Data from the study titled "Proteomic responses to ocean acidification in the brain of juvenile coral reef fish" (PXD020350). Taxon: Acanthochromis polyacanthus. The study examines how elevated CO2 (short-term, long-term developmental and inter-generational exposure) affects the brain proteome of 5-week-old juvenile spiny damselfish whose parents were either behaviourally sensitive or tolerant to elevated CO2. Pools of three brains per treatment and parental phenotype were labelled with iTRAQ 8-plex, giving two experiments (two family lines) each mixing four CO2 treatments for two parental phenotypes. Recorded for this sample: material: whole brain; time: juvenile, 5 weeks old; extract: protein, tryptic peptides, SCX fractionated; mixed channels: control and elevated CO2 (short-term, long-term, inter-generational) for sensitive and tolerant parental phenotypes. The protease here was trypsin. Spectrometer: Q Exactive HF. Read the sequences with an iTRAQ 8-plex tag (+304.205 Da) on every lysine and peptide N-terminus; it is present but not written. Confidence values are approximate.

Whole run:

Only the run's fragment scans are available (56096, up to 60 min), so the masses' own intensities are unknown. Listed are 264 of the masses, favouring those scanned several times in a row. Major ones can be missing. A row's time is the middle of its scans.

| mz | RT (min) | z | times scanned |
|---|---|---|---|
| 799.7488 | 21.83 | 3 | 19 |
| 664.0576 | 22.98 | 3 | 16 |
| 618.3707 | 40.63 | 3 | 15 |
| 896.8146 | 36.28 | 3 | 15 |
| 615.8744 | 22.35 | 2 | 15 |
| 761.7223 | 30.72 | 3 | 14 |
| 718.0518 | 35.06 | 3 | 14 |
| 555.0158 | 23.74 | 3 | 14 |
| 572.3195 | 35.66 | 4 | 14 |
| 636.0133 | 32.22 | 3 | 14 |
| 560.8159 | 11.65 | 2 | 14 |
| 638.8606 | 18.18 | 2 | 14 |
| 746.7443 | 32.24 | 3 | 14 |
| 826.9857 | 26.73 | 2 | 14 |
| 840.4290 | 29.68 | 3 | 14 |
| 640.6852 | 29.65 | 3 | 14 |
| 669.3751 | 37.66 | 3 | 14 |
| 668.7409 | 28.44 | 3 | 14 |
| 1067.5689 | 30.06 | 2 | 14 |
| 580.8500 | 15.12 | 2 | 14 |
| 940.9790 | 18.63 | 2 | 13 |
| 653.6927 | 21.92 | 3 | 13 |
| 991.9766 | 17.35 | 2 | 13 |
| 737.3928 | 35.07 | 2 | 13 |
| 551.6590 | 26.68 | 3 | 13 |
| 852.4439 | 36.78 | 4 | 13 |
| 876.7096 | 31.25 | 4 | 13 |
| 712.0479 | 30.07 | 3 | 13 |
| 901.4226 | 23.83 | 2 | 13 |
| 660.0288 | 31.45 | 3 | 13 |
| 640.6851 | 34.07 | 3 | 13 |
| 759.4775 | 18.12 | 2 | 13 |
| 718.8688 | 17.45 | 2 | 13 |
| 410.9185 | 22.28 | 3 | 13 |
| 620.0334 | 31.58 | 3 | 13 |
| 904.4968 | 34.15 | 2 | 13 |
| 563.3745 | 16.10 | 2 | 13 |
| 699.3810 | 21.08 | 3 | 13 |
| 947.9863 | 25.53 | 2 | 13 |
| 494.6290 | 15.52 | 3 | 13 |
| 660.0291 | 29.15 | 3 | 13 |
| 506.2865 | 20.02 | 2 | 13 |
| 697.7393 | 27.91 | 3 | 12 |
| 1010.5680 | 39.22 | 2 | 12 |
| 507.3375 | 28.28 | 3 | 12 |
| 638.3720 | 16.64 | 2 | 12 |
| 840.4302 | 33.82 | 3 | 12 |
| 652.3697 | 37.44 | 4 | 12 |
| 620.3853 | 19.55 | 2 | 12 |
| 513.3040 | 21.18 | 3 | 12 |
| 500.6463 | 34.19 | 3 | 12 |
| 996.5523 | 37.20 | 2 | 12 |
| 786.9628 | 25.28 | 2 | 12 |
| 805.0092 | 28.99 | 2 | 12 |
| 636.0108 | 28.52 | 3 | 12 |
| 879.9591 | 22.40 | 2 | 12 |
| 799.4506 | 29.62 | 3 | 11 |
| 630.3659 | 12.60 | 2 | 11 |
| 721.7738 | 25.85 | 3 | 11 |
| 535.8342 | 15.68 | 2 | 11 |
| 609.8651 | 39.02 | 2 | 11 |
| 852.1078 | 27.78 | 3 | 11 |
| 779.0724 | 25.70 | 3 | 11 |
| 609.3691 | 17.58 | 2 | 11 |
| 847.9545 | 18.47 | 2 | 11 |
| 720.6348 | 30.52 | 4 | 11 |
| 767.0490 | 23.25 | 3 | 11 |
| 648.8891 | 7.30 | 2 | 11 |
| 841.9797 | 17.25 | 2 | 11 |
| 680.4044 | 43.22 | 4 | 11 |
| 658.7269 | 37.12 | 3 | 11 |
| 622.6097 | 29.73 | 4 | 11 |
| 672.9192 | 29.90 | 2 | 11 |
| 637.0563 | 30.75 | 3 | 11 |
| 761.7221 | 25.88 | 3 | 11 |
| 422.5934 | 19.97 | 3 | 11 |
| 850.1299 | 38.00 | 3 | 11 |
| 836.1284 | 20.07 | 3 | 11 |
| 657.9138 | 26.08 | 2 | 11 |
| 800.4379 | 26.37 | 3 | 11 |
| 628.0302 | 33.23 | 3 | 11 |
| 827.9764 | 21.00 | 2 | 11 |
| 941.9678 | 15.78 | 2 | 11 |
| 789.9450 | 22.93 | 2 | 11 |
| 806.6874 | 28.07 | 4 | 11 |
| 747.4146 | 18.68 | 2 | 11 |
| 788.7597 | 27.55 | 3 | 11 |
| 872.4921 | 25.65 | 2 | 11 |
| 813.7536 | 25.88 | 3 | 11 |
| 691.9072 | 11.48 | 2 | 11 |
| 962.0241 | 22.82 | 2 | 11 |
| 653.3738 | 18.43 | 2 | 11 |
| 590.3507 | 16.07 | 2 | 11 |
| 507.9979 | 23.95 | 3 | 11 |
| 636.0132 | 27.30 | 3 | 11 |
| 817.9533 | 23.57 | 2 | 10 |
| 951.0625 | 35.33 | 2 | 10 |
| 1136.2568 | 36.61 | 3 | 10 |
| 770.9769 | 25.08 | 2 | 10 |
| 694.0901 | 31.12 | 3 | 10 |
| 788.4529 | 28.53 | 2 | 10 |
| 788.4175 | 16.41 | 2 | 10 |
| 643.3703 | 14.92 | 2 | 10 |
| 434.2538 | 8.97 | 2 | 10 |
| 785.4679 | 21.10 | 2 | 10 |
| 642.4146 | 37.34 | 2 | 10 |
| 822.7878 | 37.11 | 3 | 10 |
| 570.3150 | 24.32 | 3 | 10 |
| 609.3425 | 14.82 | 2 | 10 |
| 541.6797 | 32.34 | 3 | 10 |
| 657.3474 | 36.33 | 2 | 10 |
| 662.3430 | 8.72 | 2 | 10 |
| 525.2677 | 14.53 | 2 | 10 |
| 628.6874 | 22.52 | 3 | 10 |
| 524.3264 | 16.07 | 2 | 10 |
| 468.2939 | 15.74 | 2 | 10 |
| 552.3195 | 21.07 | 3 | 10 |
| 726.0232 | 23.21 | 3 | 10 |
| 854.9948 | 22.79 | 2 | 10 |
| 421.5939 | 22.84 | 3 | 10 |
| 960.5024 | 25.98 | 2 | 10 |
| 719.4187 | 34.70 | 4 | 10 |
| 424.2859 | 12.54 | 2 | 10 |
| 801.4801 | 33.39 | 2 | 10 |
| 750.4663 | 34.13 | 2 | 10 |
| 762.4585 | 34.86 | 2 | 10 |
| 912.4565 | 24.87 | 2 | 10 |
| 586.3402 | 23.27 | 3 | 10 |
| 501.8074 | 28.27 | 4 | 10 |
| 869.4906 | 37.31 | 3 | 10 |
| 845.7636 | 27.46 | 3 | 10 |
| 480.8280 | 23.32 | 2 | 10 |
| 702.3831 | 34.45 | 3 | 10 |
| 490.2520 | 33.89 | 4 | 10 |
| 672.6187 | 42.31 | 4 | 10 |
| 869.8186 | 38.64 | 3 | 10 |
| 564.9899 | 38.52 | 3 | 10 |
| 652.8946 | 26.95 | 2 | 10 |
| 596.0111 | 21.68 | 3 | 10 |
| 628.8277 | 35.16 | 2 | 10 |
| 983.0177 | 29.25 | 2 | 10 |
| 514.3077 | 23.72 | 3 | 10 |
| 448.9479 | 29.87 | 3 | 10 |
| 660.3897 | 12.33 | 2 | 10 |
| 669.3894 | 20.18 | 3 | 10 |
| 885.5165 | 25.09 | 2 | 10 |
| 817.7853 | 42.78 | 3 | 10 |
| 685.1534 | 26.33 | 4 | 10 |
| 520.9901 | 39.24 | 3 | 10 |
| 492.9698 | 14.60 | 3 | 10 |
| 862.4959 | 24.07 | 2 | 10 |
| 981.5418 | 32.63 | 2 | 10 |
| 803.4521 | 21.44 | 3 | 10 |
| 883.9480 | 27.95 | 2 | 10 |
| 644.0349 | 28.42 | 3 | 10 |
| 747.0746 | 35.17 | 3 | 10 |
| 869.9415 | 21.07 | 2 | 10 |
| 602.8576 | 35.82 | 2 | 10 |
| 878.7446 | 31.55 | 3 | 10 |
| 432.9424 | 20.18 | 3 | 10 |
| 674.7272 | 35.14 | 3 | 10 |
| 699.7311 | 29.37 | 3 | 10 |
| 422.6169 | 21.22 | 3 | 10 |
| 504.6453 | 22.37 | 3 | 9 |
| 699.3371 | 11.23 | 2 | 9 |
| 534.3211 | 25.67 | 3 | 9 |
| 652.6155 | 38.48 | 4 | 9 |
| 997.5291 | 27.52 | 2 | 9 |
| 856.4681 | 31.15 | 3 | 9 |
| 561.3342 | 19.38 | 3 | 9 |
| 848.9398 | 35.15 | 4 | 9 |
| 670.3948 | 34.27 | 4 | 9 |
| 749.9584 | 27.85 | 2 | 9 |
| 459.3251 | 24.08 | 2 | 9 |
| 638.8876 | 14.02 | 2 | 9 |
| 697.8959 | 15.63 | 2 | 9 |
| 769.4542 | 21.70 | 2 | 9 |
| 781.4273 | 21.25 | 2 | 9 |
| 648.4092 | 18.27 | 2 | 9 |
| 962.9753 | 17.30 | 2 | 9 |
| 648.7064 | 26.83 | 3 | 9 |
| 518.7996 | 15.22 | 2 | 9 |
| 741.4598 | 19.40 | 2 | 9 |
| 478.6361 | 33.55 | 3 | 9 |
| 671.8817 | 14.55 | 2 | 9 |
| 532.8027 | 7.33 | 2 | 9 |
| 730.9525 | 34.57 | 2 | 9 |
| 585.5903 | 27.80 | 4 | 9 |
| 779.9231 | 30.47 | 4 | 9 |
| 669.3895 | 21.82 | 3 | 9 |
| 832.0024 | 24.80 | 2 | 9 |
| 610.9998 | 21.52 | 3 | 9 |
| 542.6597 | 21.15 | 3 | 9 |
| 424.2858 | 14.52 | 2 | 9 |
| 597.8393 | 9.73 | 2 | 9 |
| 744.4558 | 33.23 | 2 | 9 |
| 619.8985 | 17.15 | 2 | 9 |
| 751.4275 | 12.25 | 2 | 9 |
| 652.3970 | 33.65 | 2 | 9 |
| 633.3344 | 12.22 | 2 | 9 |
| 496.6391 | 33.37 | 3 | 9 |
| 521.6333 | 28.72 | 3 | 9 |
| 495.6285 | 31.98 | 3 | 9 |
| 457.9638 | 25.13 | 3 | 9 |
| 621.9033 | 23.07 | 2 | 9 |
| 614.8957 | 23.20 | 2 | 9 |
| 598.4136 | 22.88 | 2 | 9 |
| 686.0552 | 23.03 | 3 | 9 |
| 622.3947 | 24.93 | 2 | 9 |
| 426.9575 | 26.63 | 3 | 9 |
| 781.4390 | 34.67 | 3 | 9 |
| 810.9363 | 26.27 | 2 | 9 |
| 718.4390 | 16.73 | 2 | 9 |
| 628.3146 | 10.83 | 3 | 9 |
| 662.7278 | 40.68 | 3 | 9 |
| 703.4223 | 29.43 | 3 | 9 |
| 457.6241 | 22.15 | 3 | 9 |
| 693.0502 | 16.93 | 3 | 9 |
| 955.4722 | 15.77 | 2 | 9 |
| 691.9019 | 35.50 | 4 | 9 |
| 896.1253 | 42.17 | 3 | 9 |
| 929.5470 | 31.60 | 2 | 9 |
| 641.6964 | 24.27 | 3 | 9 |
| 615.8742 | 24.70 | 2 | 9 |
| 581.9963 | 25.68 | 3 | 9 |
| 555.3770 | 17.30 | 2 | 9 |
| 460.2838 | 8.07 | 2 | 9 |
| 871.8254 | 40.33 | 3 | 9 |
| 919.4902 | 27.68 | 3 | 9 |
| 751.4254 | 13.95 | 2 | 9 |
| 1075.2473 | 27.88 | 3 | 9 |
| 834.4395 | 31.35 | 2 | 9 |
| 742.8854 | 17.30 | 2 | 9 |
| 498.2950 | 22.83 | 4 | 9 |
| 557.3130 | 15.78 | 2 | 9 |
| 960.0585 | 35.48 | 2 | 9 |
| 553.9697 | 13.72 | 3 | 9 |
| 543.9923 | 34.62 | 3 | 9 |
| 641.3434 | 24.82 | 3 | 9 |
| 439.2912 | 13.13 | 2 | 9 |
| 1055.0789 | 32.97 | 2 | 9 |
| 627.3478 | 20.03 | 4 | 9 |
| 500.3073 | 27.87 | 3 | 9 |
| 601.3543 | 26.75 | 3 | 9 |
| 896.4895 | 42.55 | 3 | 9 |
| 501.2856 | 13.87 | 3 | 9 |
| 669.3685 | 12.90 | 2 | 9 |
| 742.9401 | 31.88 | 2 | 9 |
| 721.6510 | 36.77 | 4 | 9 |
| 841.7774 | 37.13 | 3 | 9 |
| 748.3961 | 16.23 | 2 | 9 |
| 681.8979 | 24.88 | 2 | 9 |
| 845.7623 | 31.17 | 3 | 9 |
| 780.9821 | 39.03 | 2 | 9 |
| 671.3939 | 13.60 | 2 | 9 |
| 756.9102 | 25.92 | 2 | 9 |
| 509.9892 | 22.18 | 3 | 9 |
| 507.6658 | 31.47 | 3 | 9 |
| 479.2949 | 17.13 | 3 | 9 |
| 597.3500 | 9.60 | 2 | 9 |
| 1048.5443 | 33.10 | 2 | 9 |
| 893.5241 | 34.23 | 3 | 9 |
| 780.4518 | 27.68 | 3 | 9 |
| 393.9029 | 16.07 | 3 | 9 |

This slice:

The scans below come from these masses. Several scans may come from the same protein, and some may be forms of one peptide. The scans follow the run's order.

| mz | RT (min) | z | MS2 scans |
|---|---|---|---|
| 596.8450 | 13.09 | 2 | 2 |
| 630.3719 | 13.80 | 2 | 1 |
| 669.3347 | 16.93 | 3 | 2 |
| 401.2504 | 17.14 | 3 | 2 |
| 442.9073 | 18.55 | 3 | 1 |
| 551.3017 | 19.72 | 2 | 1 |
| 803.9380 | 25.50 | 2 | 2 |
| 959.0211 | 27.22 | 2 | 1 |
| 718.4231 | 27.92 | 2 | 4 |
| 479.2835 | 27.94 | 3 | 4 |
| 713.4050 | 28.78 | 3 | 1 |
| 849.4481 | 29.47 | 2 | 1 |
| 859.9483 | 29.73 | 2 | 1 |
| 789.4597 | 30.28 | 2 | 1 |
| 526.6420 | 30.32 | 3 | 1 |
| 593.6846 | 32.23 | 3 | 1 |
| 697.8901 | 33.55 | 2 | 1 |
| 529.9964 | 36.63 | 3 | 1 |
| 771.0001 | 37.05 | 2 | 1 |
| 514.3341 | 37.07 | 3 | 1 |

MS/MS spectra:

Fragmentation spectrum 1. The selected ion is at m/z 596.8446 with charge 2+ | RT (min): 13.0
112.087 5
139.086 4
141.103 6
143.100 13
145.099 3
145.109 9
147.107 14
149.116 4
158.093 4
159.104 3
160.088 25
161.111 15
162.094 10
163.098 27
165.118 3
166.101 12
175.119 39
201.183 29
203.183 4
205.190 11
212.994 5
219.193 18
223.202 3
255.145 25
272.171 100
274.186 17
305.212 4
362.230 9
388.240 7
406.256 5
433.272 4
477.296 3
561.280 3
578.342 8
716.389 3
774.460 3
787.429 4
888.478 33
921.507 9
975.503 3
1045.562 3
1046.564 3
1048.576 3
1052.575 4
Best candidate: TATITEPR, 99%
From: 116 kDa U5 small nuclear ribonucleoprotein component (A0A3Q1GXG2)
Ions assigned:
| m/z | ion |
|---|---|
| 175.119 | y(1)+ |
| 272.171 | y(2)+ |
| 716.389 | y(6)+ |
| 787.429 | y(7)+ |
| 406.256 | b(1)+ |
| 477.296 | b(2)+ |
| 578.342 | b(3)+ |
| 921.507 | b(6)+ |
| 158.093 | y(1)-NH3+ |
| 255.145 | y(2)-NH3+ |
| 774.460 | b(5)-H2O+ |
| 112.087 | immonium R-NH3 |
| 305.212 | cleaved tag |

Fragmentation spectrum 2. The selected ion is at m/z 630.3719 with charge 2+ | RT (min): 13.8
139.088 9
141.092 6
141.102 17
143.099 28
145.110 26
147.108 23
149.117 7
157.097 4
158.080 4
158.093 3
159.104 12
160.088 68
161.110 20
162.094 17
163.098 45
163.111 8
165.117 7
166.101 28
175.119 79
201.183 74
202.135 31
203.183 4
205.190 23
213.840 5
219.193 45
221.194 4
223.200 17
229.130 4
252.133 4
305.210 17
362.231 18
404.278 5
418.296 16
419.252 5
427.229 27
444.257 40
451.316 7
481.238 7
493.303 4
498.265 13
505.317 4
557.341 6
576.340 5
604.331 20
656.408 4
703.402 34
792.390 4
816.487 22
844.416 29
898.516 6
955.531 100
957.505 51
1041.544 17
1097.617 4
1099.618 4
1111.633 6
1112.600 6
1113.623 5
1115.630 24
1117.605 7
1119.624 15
Best candidate: GGGQVIPTAR, 99%
From: 116 kDa U5 small nuclear ribonucleoprotein component (A0A3Q1GXG2)
Ions assigned:
| m/z | ion |
|---|---|
| 175.119 | y(1)+ |
| 444.257 | y(4)+ |
| 557.341 | y(5)+ |
| 656.408 | y(6)+ |
| 898.516 | y(9)+ |
| 362.231 | b(1)+ |
| 419.252 | b(2)+ |
| 604.331 | b(4)+ |
| 703.402 | b(5)+ |
| 816.487 | b(6)+ |
| 158.093 | y(1)-NH3+ |
| 229.130 | y(2)-NH3+ |
| 427.229 | y(4)-NH3+ |
| 576.340 | a(4)+ |
| 305.210 | cleaved tag |

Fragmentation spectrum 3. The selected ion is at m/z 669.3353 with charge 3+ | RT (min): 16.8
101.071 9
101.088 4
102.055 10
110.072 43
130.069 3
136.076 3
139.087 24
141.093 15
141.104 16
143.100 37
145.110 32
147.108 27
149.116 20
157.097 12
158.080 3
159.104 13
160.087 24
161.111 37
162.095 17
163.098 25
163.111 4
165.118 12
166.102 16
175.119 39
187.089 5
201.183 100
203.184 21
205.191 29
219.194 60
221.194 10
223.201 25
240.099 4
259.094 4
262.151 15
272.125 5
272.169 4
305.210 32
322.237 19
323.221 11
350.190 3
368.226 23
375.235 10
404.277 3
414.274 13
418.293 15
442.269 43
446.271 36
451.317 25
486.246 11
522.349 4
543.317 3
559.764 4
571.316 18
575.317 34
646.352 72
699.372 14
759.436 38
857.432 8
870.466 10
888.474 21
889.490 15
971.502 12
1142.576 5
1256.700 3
Best candidate: HEQTGNM[+15.9949]ELAEALSR, 99%
From: Dolichyl-diphosphooligosaccharide--protein glycosyltransferase 48 kDa subunit (A0A3Q1EW13)
Ions assigned:
| m/z | ion |
|---|---|
| 175.119 | y(1)+ |
| 262.151 | y(2)+ |
| 375.235 | y(3)+ |
| 446.271 | y(4)+ |
| 575.317 | y(5)+ |
| 646.352 | y(6)+ |
| 759.436 | y(7)+ |
| 888.474 | y(8)+ |
| 442.269 | b(1)+ |
| 571.316 | b(2)+ |
| 699.372 | b(3)+ |
| 350.190 | b(3)++ |
| 486.246 | b(6)++ |
| 559.764 | b(7)++ |
| 870.466 | y(8)-H2O+ |
| 1142.576 | y(11)-CH4SO+ |
| 414.274 | a(1)+ |
| 543.317 | a(2)+ |
| 272.125 | int AEA |
| 101.071 | immonium Q |
| 102.055 | immonium E |
| 110.072 | immonium H |

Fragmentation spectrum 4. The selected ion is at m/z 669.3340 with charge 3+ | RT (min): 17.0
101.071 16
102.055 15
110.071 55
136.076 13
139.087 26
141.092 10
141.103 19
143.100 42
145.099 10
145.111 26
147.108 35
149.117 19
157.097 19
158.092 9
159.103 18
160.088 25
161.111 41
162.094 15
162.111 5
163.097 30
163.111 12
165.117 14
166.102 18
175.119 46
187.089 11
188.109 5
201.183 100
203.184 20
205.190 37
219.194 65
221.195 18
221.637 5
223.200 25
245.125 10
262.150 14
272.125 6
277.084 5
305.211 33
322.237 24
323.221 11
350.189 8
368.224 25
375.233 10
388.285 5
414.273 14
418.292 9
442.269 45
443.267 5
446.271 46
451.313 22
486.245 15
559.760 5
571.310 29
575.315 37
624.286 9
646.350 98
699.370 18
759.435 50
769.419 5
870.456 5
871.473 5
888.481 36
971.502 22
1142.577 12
Same precursor as scan 3 and at about the same time. The peaks in common include that scan's y(1)+, y(2)+, y(3)+, y(4)+, y(5)+, y(6)+, y(7)+ and y(8)+.
Best candidate: HEQTGNM[+15.9949]ELAEALSR, 99%
From: Dolichyl-diphosphooligosaccharide--protein glycosyltransferase 48 kDa subunit (A0A3Q1EW13)
Ions assigned:
| m/z | ion |
|---|---|
| 175.119 | y(1)+ |
| 262.150 | y(2)+ |
| 375.233 | y(3)+ |
| 446.271 | y(4)+ |
| 575.315 | y(5)+ |
| 646.350 | y(6)+ |
| 759.435 | y(7)+ |
| 888.481 | y(8)+ |
| 442.269 | b(1)+ |
| 221.637 | b(1)++ |
| 571.310 | b(2)+ |
| 699.370 | b(3)+ |
| 350.189 | b(3)++ |
| 486.245 | b(6)++ |
| 559.760 | b(7)++ |
| 624.286 | b(8)++ |
| 158.092 | y(1)-NH3+ |
| 245.125 | y(2)-NH3+ |
| 870.456 | y(8)-H2O+ |
| 1142.577 | y(11)-CH4SO+ |
| 414.273 | a(1)+ |
| 272.125 | int AEA |
| 277.084 | int M[+15.9949]E |
| 101.071 | immonium Q |
| 102.055 | immonium E |
| 110.071 | immonium H |
| 305.211 | cleaved tag |

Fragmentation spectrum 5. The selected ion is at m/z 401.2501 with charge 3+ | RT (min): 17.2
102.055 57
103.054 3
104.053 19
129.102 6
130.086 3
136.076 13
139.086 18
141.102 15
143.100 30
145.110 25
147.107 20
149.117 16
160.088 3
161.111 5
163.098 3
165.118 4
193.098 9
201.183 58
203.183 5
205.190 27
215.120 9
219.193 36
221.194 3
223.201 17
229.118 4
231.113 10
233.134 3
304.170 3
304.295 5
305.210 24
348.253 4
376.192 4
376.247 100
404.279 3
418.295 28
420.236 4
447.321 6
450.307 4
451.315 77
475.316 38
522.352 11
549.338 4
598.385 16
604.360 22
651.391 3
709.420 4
Best candidate: no confident match

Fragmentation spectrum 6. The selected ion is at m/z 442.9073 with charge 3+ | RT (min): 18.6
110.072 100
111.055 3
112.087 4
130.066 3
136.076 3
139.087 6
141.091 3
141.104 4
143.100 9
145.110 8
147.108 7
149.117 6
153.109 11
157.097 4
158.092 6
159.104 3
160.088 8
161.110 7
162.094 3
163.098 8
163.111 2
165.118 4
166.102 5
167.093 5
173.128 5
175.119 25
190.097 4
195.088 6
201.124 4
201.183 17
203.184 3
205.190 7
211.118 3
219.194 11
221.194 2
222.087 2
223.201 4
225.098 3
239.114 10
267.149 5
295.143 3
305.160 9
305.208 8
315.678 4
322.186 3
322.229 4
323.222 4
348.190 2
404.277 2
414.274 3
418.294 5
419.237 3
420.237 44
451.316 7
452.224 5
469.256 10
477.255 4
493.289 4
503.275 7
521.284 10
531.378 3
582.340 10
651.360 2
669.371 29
Best candidate: DTHSIFFR, 99%
From: Dolichyl-diphosphooligosaccharide--protein glycosyltransferase 48 kDa subunit (A0A3Q1EW13)
Ions assigned:
| m/z | ion |
|---|---|
| 175.119 | y(1)+ |
| 322.186 | y(2)+ |
| 469.256 | y(3)+ |
| 582.340 | y(4)+ |
| 669.371 | y(5)+ |
| 420.237 | b(1)+ |
| 521.284 | b(2)+ |
| 503.275 | b(6)++ |
| 158.092 | y(1)-NH3+ |
| 305.160 | y(2)-NH3+ |
| 452.224 | y(3)-NH3+ |
| 651.360 | y(5)-H2O+ |
| 493.289 | a(2)+ |
| 173.128 | int SI-CO |
| 201.124 | int SI |
| 211.118 | int TH-CO |
| 225.098 | int HS |
| 239.114 | int TH |
| 267.149 | int FF-CO |
| 295.143 | int FF |
| 348.190 | int SIF |
| 110.072 | immonium H |
| 112.087 | immonium R-NH3 |

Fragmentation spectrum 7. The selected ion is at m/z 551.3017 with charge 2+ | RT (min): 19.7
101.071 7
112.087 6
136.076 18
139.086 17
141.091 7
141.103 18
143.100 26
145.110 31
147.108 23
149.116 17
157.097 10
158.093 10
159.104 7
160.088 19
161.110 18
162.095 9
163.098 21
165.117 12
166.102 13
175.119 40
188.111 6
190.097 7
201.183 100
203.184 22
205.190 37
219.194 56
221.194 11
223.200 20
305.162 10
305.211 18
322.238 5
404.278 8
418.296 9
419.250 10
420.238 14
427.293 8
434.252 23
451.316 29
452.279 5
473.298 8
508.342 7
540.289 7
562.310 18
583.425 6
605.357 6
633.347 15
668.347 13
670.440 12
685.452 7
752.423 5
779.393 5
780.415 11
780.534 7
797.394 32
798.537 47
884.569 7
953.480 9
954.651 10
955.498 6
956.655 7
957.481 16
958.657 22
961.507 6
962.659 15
Best candidate: unidentified

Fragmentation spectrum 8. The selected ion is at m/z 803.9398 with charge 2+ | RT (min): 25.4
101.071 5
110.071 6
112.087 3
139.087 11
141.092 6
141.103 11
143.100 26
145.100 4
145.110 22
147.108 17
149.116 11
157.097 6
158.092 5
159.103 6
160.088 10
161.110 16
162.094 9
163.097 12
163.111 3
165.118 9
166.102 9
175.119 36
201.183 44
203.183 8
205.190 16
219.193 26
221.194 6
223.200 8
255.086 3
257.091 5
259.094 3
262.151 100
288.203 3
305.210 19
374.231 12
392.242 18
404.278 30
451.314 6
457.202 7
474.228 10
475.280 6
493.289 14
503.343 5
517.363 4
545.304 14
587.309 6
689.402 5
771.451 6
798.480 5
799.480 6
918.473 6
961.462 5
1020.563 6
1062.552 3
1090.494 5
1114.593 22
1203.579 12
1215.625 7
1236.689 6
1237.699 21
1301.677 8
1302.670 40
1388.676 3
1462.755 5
Best candidate: STPVTMVLPDSR, 99%
From: 116 kDa U5 small nuclear ribonucleoprotein component (A0A3Q1GXG2)
Ions assigned:
| m/z | ion |
|---|---|
| 175.119 | y(1)+ |
| 262.151 | y(2)+ |
| 474.228 | y(4)+ |
| 587.309 | y(5)+ |
| 918.473 | y(8)+ |
| 1114.593 | y(10)+ |
| 1215.625 | y(11)+ |
| 392.242 | b(1)+ |
| 493.289 | b(2)+ |
| 689.402 | b(4)+ |
| 1020.563 | b(7)+ |
| 158.092 | y(1)-NH3+ |
| 457.202 | y(4)-NH3+ |
| 475.280 | b(2)-H2O+ |
| 112.087 | immonium R-NH3 |
| 305.210 | cleaved tag |

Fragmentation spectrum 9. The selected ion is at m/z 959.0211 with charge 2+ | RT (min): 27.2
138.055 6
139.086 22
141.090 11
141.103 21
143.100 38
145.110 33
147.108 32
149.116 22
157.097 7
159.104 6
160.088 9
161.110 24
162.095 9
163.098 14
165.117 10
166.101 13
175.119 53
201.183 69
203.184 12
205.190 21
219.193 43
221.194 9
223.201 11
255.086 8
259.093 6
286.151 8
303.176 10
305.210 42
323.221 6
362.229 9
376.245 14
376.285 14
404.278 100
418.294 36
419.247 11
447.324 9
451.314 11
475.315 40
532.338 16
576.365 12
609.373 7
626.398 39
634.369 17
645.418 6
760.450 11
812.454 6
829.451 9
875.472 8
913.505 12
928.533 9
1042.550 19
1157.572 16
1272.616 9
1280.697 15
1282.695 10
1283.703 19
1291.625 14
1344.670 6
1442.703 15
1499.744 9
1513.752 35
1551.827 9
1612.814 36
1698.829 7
Best candidate: VAGLDDETGEPLIQR, 90%
From: GTP:AMP phosphotransferase AK3, mitochondrial (AK3, A0A3Q1HNP4)
Ions assigned:
| m/z | ion |
|---|---|
| 175.119 | y(1)+ |
| 303.176 | y(2)+ |
| 626.398 | y(5)+ |
| 812.454 | y(7)+ |
| 913.505 | y(8)+ |
| 1042.550 | y(9)+ |
| 1157.572 | y(10)+ |
| 1272.616 | y(11)+ |
| 1442.703 | y(13)+ |
| 1513.752 | y(14)+ |
| 404.278 | b(1)+ |
| 475.315 | b(2)+ |
| 532.338 | b(3)+ |
| 645.418 | b(4)+ |
| 760.450 | b(5)+ |
| 875.472 | b(6)+ |
| 1291.625 | b(10)+ |
| 286.151 | y(2)-NH3+ |
| 609.373 | y(5)-NH3+ |
| 376.285 | a(1)+ |
| 447.324 | a(2)+ |
| 305.210 | cleaved tag |

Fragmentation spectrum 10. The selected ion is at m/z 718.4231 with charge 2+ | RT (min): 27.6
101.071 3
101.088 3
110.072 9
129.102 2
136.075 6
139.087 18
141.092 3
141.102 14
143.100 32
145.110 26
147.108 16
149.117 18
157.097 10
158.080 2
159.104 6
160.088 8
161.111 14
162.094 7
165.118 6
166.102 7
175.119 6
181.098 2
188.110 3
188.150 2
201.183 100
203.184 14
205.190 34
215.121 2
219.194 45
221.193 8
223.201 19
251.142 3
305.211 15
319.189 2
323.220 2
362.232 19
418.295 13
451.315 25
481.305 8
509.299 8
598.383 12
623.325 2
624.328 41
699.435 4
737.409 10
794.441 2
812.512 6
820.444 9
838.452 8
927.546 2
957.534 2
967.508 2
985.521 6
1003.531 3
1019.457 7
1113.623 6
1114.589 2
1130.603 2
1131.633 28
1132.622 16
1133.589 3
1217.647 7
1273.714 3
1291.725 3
Best candidate: GFDLTFK, 99%
From: Dolichyl-diphosphooligosaccharide--protein glycosyltransferase 48 kDa subunit (A0A3Q1EW13)
Ions assigned:
| m/z | ion |
|---|---|
| 451.315 | y(1)+ |
| 598.383 | y(2)+ |
| 699.435 | y(3)+ |
| 812.512 | y(4)+ |
| 927.546 | y(5)+ |
| 362.232 | b(1)+ |
| 509.299 | b(2)+ |
| 624.328 | b(3)+ |
| 737.409 | b(4)+ |
| 838.452 | b(5)+ |
| 985.521 | b(6)+ |
| 820.444 | b(5)-H2O+ |
| 967.508 | b(6)-H2O+ |
| 481.305 | a(2)+ |
| 957.534 | a(6)+ |
| 305.211 | cleaved tag |

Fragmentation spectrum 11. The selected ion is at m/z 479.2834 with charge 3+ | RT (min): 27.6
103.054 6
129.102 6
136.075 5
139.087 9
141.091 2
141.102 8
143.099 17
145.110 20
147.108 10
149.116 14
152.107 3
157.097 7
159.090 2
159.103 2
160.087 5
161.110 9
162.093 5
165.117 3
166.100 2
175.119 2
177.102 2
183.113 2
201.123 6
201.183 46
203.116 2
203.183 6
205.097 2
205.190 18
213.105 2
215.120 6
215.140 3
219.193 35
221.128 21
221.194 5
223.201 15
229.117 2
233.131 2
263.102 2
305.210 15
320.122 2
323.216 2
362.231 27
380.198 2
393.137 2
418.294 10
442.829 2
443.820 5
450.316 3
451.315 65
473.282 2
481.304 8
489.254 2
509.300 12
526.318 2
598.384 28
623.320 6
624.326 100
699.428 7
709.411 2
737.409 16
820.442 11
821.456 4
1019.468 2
Same neutral mass as scan 10, at another charge and at about the same time. Shared peaks include that scan's b(1)+, b(2)+, b(3)+, b(4)+, y(1)+, y(2)+ and y(3)+.
Best candidate: GFDLTFK, 99%
From: Dolichyl-diphosphooligosaccharide--protein glycosyltransferase 48 kDa subunit (A0A3Q1EW13)
Ions assigned:
| m/z | ion |
|---|---|
| 451.315 | y(1)+ |
| 598.384 | y(2)+ |
| 699.428 | y(3)+ |
| 362.231 | b(1)+ |
| 509.300 | b(2)+ |
| 624.326 | b(3)+ |
| 737.409 | b(4)+ |
| 820.442 | b(5)-H2O+ |
| 481.304 | a(2)+ |
| 709.411 | a(4)+ |
| 473.282 | precursor-H2O+++ |
| 201.123 | int DL-CO |
| 229.117 | int DL |
| 263.102 | int FD |
| 305.210 | cleaved tag |

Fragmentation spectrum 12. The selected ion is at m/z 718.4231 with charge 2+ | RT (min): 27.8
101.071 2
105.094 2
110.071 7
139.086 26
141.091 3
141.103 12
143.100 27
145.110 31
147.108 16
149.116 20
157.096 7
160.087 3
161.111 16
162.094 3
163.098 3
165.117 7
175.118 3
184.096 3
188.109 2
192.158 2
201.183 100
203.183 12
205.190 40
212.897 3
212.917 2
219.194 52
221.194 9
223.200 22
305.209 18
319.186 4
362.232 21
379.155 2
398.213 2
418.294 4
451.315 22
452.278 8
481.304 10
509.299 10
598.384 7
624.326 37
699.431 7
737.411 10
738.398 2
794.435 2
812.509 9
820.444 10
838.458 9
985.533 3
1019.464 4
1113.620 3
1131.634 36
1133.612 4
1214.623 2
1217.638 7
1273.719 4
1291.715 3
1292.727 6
Same precursor as scan 10 and at about the same time. Recurring here: that scan's b(3)+, b(4)+, b(5)+, b(6)+, y(1)+, y(2)+, y(3)+ and y(4)+.
Best candidate: GFDLTFK, 99%
From: Dolichyl-diphosphooligosaccharide--protein glycosyltransferase 48 kDa subunit (A0A3Q1EW13)
Ions assigned:
| m/z | ion |
|---|---|
| 451.315 | y(1)+ |
| 598.384 | y(2)+ |
| 699.431 | y(3)+ |
| 812.509 | y(4)+ |
| 362.232 | b(1)+ |
| 509.299 | b(2)+ |
| 624.326 | b(3)+ |
| 737.411 | b(4)+ |
| 838.458 | b(5)+ |
| 985.533 | b(6)+ |
| 820.444 | b(5)-H2O+ |
| 481.304 | a(2)+ |
| 305.209 | cleaved tag |

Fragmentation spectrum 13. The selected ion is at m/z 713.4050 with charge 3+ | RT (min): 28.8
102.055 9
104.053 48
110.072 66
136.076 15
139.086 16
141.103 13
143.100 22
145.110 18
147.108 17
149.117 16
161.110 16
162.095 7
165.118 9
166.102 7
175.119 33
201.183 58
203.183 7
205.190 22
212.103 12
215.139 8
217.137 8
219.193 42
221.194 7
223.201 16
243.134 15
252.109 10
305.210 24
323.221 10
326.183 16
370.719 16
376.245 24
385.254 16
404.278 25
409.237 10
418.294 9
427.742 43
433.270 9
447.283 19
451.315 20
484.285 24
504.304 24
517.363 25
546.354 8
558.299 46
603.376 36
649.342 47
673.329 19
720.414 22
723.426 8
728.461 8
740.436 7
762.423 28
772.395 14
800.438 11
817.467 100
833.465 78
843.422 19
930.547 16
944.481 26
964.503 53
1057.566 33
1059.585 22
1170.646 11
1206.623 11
Best candidate: QAVHNLILTAVDGGTPAR at M+1, 99%
From: Cadherin domain-containing protein (A0A3Q1EA71)
Ions assigned:
| m/z | ion |
|---|---|
| 175.119 | y(1)+ |
| 558.299 | y(6)+ |
| 673.329 | y(7)+ |
| 772.395 | y(8)+ |
| 843.422 | y(9)+ |
| 944.481 | y(10)+ |
| 1057.566 | y(11)+ |
| 1170.646 | y(12)+ |
| 433.270 | b(1)+ |
| 504.304 | b(2)+ |
| 603.376 | b(3)+ |
| 740.436 | b(4)+ |
| 370.719 | b(4)++ |
| 427.742 | b(5)++ |
| 484.285 | b(6)++ |
| 326.183 | y(3)-NH3+ |
| 110.072 | immonium H |
| 305.210 | cleaved tag |

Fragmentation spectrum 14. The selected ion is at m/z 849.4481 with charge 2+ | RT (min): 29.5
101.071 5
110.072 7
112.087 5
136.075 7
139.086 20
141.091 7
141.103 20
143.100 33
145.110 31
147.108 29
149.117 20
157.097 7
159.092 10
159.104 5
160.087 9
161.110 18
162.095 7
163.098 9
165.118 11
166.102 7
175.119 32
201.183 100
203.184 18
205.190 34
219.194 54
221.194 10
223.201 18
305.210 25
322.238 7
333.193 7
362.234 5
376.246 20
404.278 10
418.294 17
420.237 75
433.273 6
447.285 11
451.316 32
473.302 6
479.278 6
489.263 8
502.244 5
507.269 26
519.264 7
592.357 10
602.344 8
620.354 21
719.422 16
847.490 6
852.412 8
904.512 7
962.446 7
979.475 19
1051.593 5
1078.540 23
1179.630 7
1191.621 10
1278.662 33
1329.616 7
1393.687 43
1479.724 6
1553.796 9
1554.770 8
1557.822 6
Best candidate: DSIVQGFQWGTR, 99%
From: 116 kDa U5 small nuclear ribonucleoprotein component (A0A3Q1GXG2)
Ions assigned:
| m/z | ion |
|---|---|
| 175.119 | y(1)+ |
| 333.193 | y(3)+ |
| 519.264 | y(4)+ |
| 979.475 | y(8)+ |
| 1078.540 | y(9)+ |
| 1191.621 | y(10)+ |
| 1278.662 | y(11)+ |
| 420.237 | b(1)+ |
| 507.269 | b(2)+ |
| 620.354 | b(3)+ |
| 719.422 | b(4)+ |
| 847.490 | b(5)+ |
| 904.512 | b(6)+ |
| 1051.593 | b(7)+ |
| 1179.630 | b(8)+ |
| 502.244 | y(4)-NH3+ |
| 962.446 | y(8)-NH3+ |
| 489.263 | b(2)-H2O+ |
| 602.344 | b(3)-H2O+ |
| 479.278 | a(2)+ |
| 592.357 | a(3)+ |
| 101.071 | immonium Q |
| 112.087 | immonium R-NH3 |
| 159.092 | immonium W |
| 305.210 | cleaved tag |

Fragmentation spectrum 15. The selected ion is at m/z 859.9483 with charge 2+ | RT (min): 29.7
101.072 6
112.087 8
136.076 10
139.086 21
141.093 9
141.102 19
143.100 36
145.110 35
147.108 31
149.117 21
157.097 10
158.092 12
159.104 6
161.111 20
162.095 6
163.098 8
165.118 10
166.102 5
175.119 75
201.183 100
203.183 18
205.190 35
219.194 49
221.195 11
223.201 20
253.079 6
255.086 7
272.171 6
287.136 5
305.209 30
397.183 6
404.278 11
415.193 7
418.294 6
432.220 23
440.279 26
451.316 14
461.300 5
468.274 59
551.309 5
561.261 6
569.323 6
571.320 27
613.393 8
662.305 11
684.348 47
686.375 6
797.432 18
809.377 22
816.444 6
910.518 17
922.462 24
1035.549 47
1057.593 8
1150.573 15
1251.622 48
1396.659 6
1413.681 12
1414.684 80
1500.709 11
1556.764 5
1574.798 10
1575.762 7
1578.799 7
Best candidate: YTDILFTEQER, 99%
From: 116 kDa U5 small nuclear ribonucleoprotein component (A0A3Q1GXG2)
Ions assigned:
| m/z | ion |
|---|---|
| 175.119 | y(1)+ |
| 432.220 | y(3)+ |
| 561.261 | y(4)+ |
| 662.305 | y(5)+ |
| 809.377 | y(6)+ |
| 922.462 | y(7)+ |
| 1035.549 | y(8)+ |
| 1150.573 | y(9)+ |
| 1251.622 | y(10)+ |
| 468.274 | b(1)+ |
| 569.323 | b(2)+ |
| 684.348 | b(3)+ |
| 797.432 | b(4)+ |
| 910.518 | b(5)+ |
| 1057.593 | b(6)+ |
| 158.092 | y(1)-NH3+ |
| 287.136 | y(2)-NH3+ |
| 415.193 | y(3)-NH3+ |
| 551.309 | b(2)-H2O+ |
| 440.279 | a(1)+ |
| 101.072 | immonium Q |
| 112.087 | immonium R-NH3 |
| 136.076 | immonium Y |

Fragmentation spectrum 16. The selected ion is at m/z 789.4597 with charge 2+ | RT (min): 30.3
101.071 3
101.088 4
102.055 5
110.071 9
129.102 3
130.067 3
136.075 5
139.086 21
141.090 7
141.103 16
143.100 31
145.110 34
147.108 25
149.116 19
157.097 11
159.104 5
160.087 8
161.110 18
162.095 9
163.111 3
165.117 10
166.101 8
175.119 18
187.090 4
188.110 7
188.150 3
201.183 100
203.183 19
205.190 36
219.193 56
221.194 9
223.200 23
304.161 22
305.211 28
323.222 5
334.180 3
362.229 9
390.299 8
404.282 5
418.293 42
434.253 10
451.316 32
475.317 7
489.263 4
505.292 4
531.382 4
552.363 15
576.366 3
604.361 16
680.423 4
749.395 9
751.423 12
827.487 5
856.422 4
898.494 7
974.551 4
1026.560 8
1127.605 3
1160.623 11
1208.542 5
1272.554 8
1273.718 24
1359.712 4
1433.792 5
Best candidate: LGEFFQTK, 99%
From: 116 kDa U5 small nuclear ribonucleoprotein component (A0A3Q1GXG2)
Ions assigned:
| m/z | ion |
|---|---|
| 451.316 | y(1)+ |
| 552.363 | y(2)+ |
| 680.423 | y(3)+ |
| 827.487 | y(4)+ |
| 974.551 | y(5)+ |
| 1160.623 | y(7)+ |
| 418.293 | b(1)+ |
| 475.317 | b(2)+ |
| 604.361 | b(3)+ |
| 751.423 | b(4)+ |
| 898.494 | b(5)+ |
| 1026.560 | b(6)+ |
| 1127.605 | b(7)+ |
| 390.299 | a(1)+ |
| 576.366 | a(3)+ |
| 101.071 | immonium Q |
| 102.055 | immonium E |
| 305.211 | cleaved tag |

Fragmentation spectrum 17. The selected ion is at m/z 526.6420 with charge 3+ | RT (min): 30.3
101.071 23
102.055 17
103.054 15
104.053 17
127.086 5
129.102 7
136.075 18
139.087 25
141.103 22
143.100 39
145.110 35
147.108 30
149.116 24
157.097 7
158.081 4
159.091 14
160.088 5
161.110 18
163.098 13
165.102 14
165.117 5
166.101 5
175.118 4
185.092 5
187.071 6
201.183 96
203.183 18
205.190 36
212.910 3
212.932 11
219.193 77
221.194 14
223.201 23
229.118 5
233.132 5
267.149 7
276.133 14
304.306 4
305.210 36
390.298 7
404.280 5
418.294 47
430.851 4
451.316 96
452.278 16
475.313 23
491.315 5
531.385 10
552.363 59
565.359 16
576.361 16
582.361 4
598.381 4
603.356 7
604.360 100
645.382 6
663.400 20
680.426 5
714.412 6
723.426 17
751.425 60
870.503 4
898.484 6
Same neutral mass as scan 16, at another charge and at about the same time. Recurring here: that scan's b(1)+, b(2)+, b(3)+, b(4)+, b(5)+, y(1)+, y(2)+ and y(3)+.
Best candidate: LGEFFQTK, 99%
From: 116 kDa U5 small nuclear ribonucleoprotein component (A0A3Q1GXG2)
Ions assigned:
| m/z | ion |
|---|---|
| 451.316 | y(1)+ |
| 552.363 | y(2)+ |
| 680.426 | y(3)+ |
| 418.294 | b(1)+ |
| 475.313 | b(2)+ |
| 604.360 | b(3)+ |
| 751.425 | b(4)+ |
| 898.484 | b(5)+ |
| 663.400 | y(3)-NH3+ |
| 390.298 | a(1)+ |
| 576.361 | a(3)+ |
| 723.426 | a(4)+ |
| 870.503 | a(5)+ |
| 101.071 | immonium Q |
| 102.055 | immonium E |
| 305.210 | cleaved tag |

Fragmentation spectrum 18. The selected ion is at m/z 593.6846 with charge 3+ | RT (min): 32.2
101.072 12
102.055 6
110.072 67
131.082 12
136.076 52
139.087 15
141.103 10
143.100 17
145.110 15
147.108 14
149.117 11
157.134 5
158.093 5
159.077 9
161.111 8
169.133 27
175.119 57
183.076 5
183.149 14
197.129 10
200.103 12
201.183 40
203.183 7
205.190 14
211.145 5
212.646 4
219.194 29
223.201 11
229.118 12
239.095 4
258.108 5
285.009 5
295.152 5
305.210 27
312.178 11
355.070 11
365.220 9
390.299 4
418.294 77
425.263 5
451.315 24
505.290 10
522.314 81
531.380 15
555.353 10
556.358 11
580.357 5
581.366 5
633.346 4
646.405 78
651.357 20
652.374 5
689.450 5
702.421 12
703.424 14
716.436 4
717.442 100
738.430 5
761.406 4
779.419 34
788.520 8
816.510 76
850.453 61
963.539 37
Best candidate: ILDAVIAQEPLHR, 99%
From: 116 kDa U5 small nuclear ribonucleoprotein component (A0A3Q1GXG2)
Ions assigned:
| m/z | ion |
|---|---|
| 175.119 | y(1)+ |
| 312.178 | y(2)+ |
| 425.263 | y(3)+ |
| 522.314 | y(4)+ |
| 651.357 | y(5)+ |
| 779.419 | y(6)+ |
| 850.453 | y(7)+ |
| 963.539 | y(8)+ |
| 418.294 | b(1)+ |
| 531.380 | b(2)+ |
| 646.405 | b(3)+ |
| 717.442 | b(4)+ |
| 816.510 | b(5)+ |
| 158.093 | y(1)-NH3+ |
| 295.152 | y(2)-NH3+ |
| 505.290 | y(4)-NH3+ |
| 633.346 | y(5)-H2O+ |
| 761.406 | y(6)-H2O+ |
| 390.299 | a(1)+ |
| 689.450 | a(4)+ |
| 788.520 | a(5)+ |
| 183.149 | int PL-CO |
| 200.103 | int AQ |
| 211.145 | int PL |
| 229.118 | int LD |
| 258.108 | int QE |
| 101.072 | immonium Q |
| 102.055 | immonium E |
| 110.072 | immonium H |
| 305.210 | cleaved tag |

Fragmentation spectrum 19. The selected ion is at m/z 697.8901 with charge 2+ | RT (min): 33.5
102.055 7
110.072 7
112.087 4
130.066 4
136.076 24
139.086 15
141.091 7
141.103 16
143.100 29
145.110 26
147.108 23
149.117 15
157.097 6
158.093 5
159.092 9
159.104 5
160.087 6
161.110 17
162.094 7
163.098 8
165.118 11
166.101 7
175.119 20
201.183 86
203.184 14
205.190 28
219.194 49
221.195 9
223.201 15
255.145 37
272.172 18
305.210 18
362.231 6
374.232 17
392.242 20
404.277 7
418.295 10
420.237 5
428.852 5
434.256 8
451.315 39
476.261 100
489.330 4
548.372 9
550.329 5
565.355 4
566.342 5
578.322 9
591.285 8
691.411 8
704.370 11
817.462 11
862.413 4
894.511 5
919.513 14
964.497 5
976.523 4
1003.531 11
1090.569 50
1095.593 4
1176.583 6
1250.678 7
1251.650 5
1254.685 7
Best candidate: SWLLDGFPR, 99%
From: GTP:AMP phosphotransferase AK3, mitochondrial (AK3, A0A3Q1HNP4)
Ions assigned:
| m/z | ion |
|---|---|
| 175.119 | y(1)+ |
| 272.172 | y(2)+ |
| 476.261 | y(4)+ |
| 591.285 | y(5)+ |
| 704.370 | y(6)+ |
| 817.462 | y(7)+ |
| 1003.531 | y(8)+ |
| 392.242 | b(1)+ |
| 578.322 | b(2)+ |
| 691.411 | b(3)+ |
| 919.513 | b(5)+ |
| 976.523 | b(6)+ |
| 158.093 | y(1)-NH3+ |
| 255.145 | y(2)-NH3+ |
| 550.329 | a(2)+ |
| 112.087 | immonium R-NH3 |
| 159.092 | immonium W |
| 305.210 | cleaved tag |

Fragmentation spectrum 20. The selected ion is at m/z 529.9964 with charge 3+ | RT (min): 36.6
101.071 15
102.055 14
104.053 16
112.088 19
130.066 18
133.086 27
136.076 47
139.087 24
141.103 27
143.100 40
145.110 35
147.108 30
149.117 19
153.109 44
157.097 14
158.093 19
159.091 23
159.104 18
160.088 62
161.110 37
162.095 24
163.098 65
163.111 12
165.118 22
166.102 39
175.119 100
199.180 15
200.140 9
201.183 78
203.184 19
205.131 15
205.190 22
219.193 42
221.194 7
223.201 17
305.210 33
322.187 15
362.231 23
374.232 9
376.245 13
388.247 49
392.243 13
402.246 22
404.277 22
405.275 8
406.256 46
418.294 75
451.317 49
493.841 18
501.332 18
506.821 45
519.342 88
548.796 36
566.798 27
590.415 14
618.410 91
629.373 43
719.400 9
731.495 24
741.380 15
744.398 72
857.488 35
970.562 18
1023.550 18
Best candidate: TLVLLDNLNIR, 99%
From: Dolichyl-diphosphooligosaccharide--protein glycosyltransferase 48 kDa subunit (A0A3Q1EW13)
Ions assigned:
| m/z | ion |
|---|---|
| 175.119 | y(1)+ |
| 402.246 | y(3)+ |
| 629.373 | y(5)+ |
| 744.398 | y(6)+ |
| 857.488 | y(7)+ |
| 970.562 | y(8)+ |
| 406.256 | b(1)+ |
| 519.342 | b(2)+ |
| 618.410 | b(3)+ |
| 731.495 | b(4)+ |
| 158.093 | y(1)-NH3+ |
| 501.332 | b(2)-H2O+ |
| 590.415 | a(3)+ |
| 112.088 | immonium R-NH3 |
| 305.210 | cleaved tag |

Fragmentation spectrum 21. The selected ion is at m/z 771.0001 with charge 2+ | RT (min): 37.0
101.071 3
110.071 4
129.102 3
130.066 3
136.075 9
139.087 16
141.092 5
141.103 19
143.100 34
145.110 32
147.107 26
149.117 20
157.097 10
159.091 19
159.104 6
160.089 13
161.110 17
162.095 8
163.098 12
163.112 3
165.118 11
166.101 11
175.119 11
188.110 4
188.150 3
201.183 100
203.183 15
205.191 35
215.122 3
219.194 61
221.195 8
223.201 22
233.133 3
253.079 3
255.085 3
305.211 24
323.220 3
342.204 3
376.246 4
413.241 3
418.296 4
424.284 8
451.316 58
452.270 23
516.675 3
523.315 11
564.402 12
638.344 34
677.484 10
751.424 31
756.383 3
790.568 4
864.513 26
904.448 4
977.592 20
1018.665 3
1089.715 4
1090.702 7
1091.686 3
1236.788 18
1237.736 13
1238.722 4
Best candidate: FADLILIK, 99%
From: Cadherin domain-containing protein (A0A3Q1EA71)
Ions assigned:
| m/z | ion |
|---|---|
| 451.316 | y(1)+ |
| 564.402 | y(2)+ |
| 677.484 | y(3)+ |
| 790.568 | y(4)+ |
| 1018.665 | y(6)+ |
| 1089.715 | y(7)+ |
| 523.315 | b(2)+ |
| 638.344 | b(3)+ |
| 751.424 | b(4)+ |
| 864.513 | b(5)+ |
| 977.592 | b(6)+ |
| 424.284 | a(1)+ |
| 413.241 | int ADLI |
| 305.211 | cleaved tag |

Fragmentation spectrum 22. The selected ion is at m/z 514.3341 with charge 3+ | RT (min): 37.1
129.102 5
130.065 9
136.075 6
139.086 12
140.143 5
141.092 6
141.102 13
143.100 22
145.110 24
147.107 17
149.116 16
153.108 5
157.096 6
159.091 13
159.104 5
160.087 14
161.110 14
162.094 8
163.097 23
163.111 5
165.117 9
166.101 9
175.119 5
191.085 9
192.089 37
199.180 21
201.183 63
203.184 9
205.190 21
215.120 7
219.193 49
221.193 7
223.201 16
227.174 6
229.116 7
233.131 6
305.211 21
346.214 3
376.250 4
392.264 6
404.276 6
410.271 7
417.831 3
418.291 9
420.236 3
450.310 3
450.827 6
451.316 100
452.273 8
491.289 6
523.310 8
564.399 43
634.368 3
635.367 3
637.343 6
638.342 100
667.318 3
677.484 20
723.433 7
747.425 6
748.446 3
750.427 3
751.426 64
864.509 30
The same neutral mass as scan 21, at another charge and at about the same time. Recurring here: that scan's b(3)+, b(4)+, b(5)+, y(1)+, y(2)+ and y(3)+.
Best candidate: FADLILIK, 99%
From: Cadherin domain-containing protein (A0A3Q1EA71)
Ions assigned:
| m/z | ion |
|---|---|
| 451.316 | y(1)+ |
| 564.399 | y(2)+ |
| 677.484 | y(3)+ |
| 638.342 | b(3)+ |
| 751.426 | b(4)+ |
| 864.509 | b(5)+ |
| 723.433 | a(4)+ |
| 305.211 | cleaved tag |

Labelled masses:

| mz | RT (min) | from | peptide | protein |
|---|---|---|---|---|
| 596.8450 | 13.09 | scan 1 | TATITEPR | 116 kDa U5 small nuclear ribonucleoprotein component (A0A3Q1GXG2) |
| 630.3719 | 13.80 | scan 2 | GGGQVIPTAR | 116 kDa U5 small nuclear ribonucleoprotein component (A0A3Q1GXG2) |
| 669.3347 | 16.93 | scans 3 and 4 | HEQTGNM[+15.9949]ELAEALSR | Dolichyl-diphosphooligosaccharide--protein glycosyltransferase 48 kDa subunit (A0A3Q1EW13) |
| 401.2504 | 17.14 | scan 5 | unknown | - |
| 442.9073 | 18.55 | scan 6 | DTHSIFFR | Dolichyl-diphosphooligosaccharide--protein glycosyltransferase 48 kDa subunit (A0A3Q1EW13) |
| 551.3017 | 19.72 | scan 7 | unknown | - |
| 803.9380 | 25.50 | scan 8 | STPVTMVLPDSR | 116 kDa U5 small nuclear ribonucleoprotein component (A0A3Q1GXG2) |
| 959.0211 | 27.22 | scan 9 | VAGLDDETGEPLIQR | AK3 |
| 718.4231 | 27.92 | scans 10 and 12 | GFDLTFK | Dolichyl-diphosphooligosaccharide--protein glycosyltransferase 48 kDa subunit (A0A3Q1EW13) |
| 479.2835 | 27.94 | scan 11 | GFDLTFK | Dolichyl-diphosphooligosaccharide--protein glycosyltransferase 48 kDa subunit (A0A3Q1EW13) |
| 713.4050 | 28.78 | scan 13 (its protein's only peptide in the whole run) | QAVHNLILTAVDGGTPAR at M+1 | Cadherin domain-containing protein (A0A3Q1EA71) (rests on one peptide) |
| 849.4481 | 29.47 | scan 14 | DSIVQGFQWGTR | 116 kDa U5 small nuclear ribonucleoprotein component (A0A3Q1GXG2) |
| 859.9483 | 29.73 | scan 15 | YTDILFTEQER | 116 kDa U5 small nuclear ribonucleoprotein component (A0A3Q1GXG2) |
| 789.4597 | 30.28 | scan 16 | LGEFFQTK | 116 kDa U5 small nuclear ribonucleoprotein component (A0A3Q1GXG2) |
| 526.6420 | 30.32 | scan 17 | LGEFFQTK | 116 kDa U5 small nuclear ribonucleoprotein component (A0A3Q1GXG2) |
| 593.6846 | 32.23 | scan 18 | ILDAVIAQEPLHR | 116 kDa U5 small nuclear ribonucleoprotein component (A0A3Q1GXG2) |
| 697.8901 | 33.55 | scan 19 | SWLLDGFPR | AK3 |
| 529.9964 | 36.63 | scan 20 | TLVLLDNLNIR | Dolichyl-diphosphooligosaccharide--protein glycosyltransferase 48 kDa subunit (A0A3Q1EW13) |
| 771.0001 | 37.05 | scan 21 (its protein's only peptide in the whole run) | FADLILIK | Cadherin domain-containing protein (A0A3Q1EA71) (rests on one peptide) |
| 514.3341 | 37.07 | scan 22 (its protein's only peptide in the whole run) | FADLILIK | Cadherin domain-containing protein (A0A3Q1EA71) (rests on one peptide) |

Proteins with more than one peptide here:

- Scans 1, 2, 8, 14, 15, 16, 17 and 18: 7 peptides of 116 kDa U5 small nuclear ribonucleoprotein component (A0A3Q1GXG2). These scans cover residues 166-176, 182-193, 561-568, 713-720, 763-774 and 790-812 of its 971 residues.
- Scans 3, 4, 6, 10, 11, 12 and 20: 4 peptides of Dolichyl-diphosphooligosaccharide--protein glycosyltransferase 48 kDa subunit (A0A3Q1EW13). These scans cover residues 57-75, 81-87 and 293-307 of its 466 residues.
- Scans 9 and 19: 2 peptides of GTP:AMP phosphotransferase AK3, mitochondrial (AK3, A0A3Q1HNP4). These scans cover residues 85-93 and 146-160 of its 219 residues.
- Scans 13, 21 and 22: 2 peptides of Cadherin domain-containing protein (A0A3Q1EA71). These scans cover residues 175-182 and 189-206 of its 655 residues.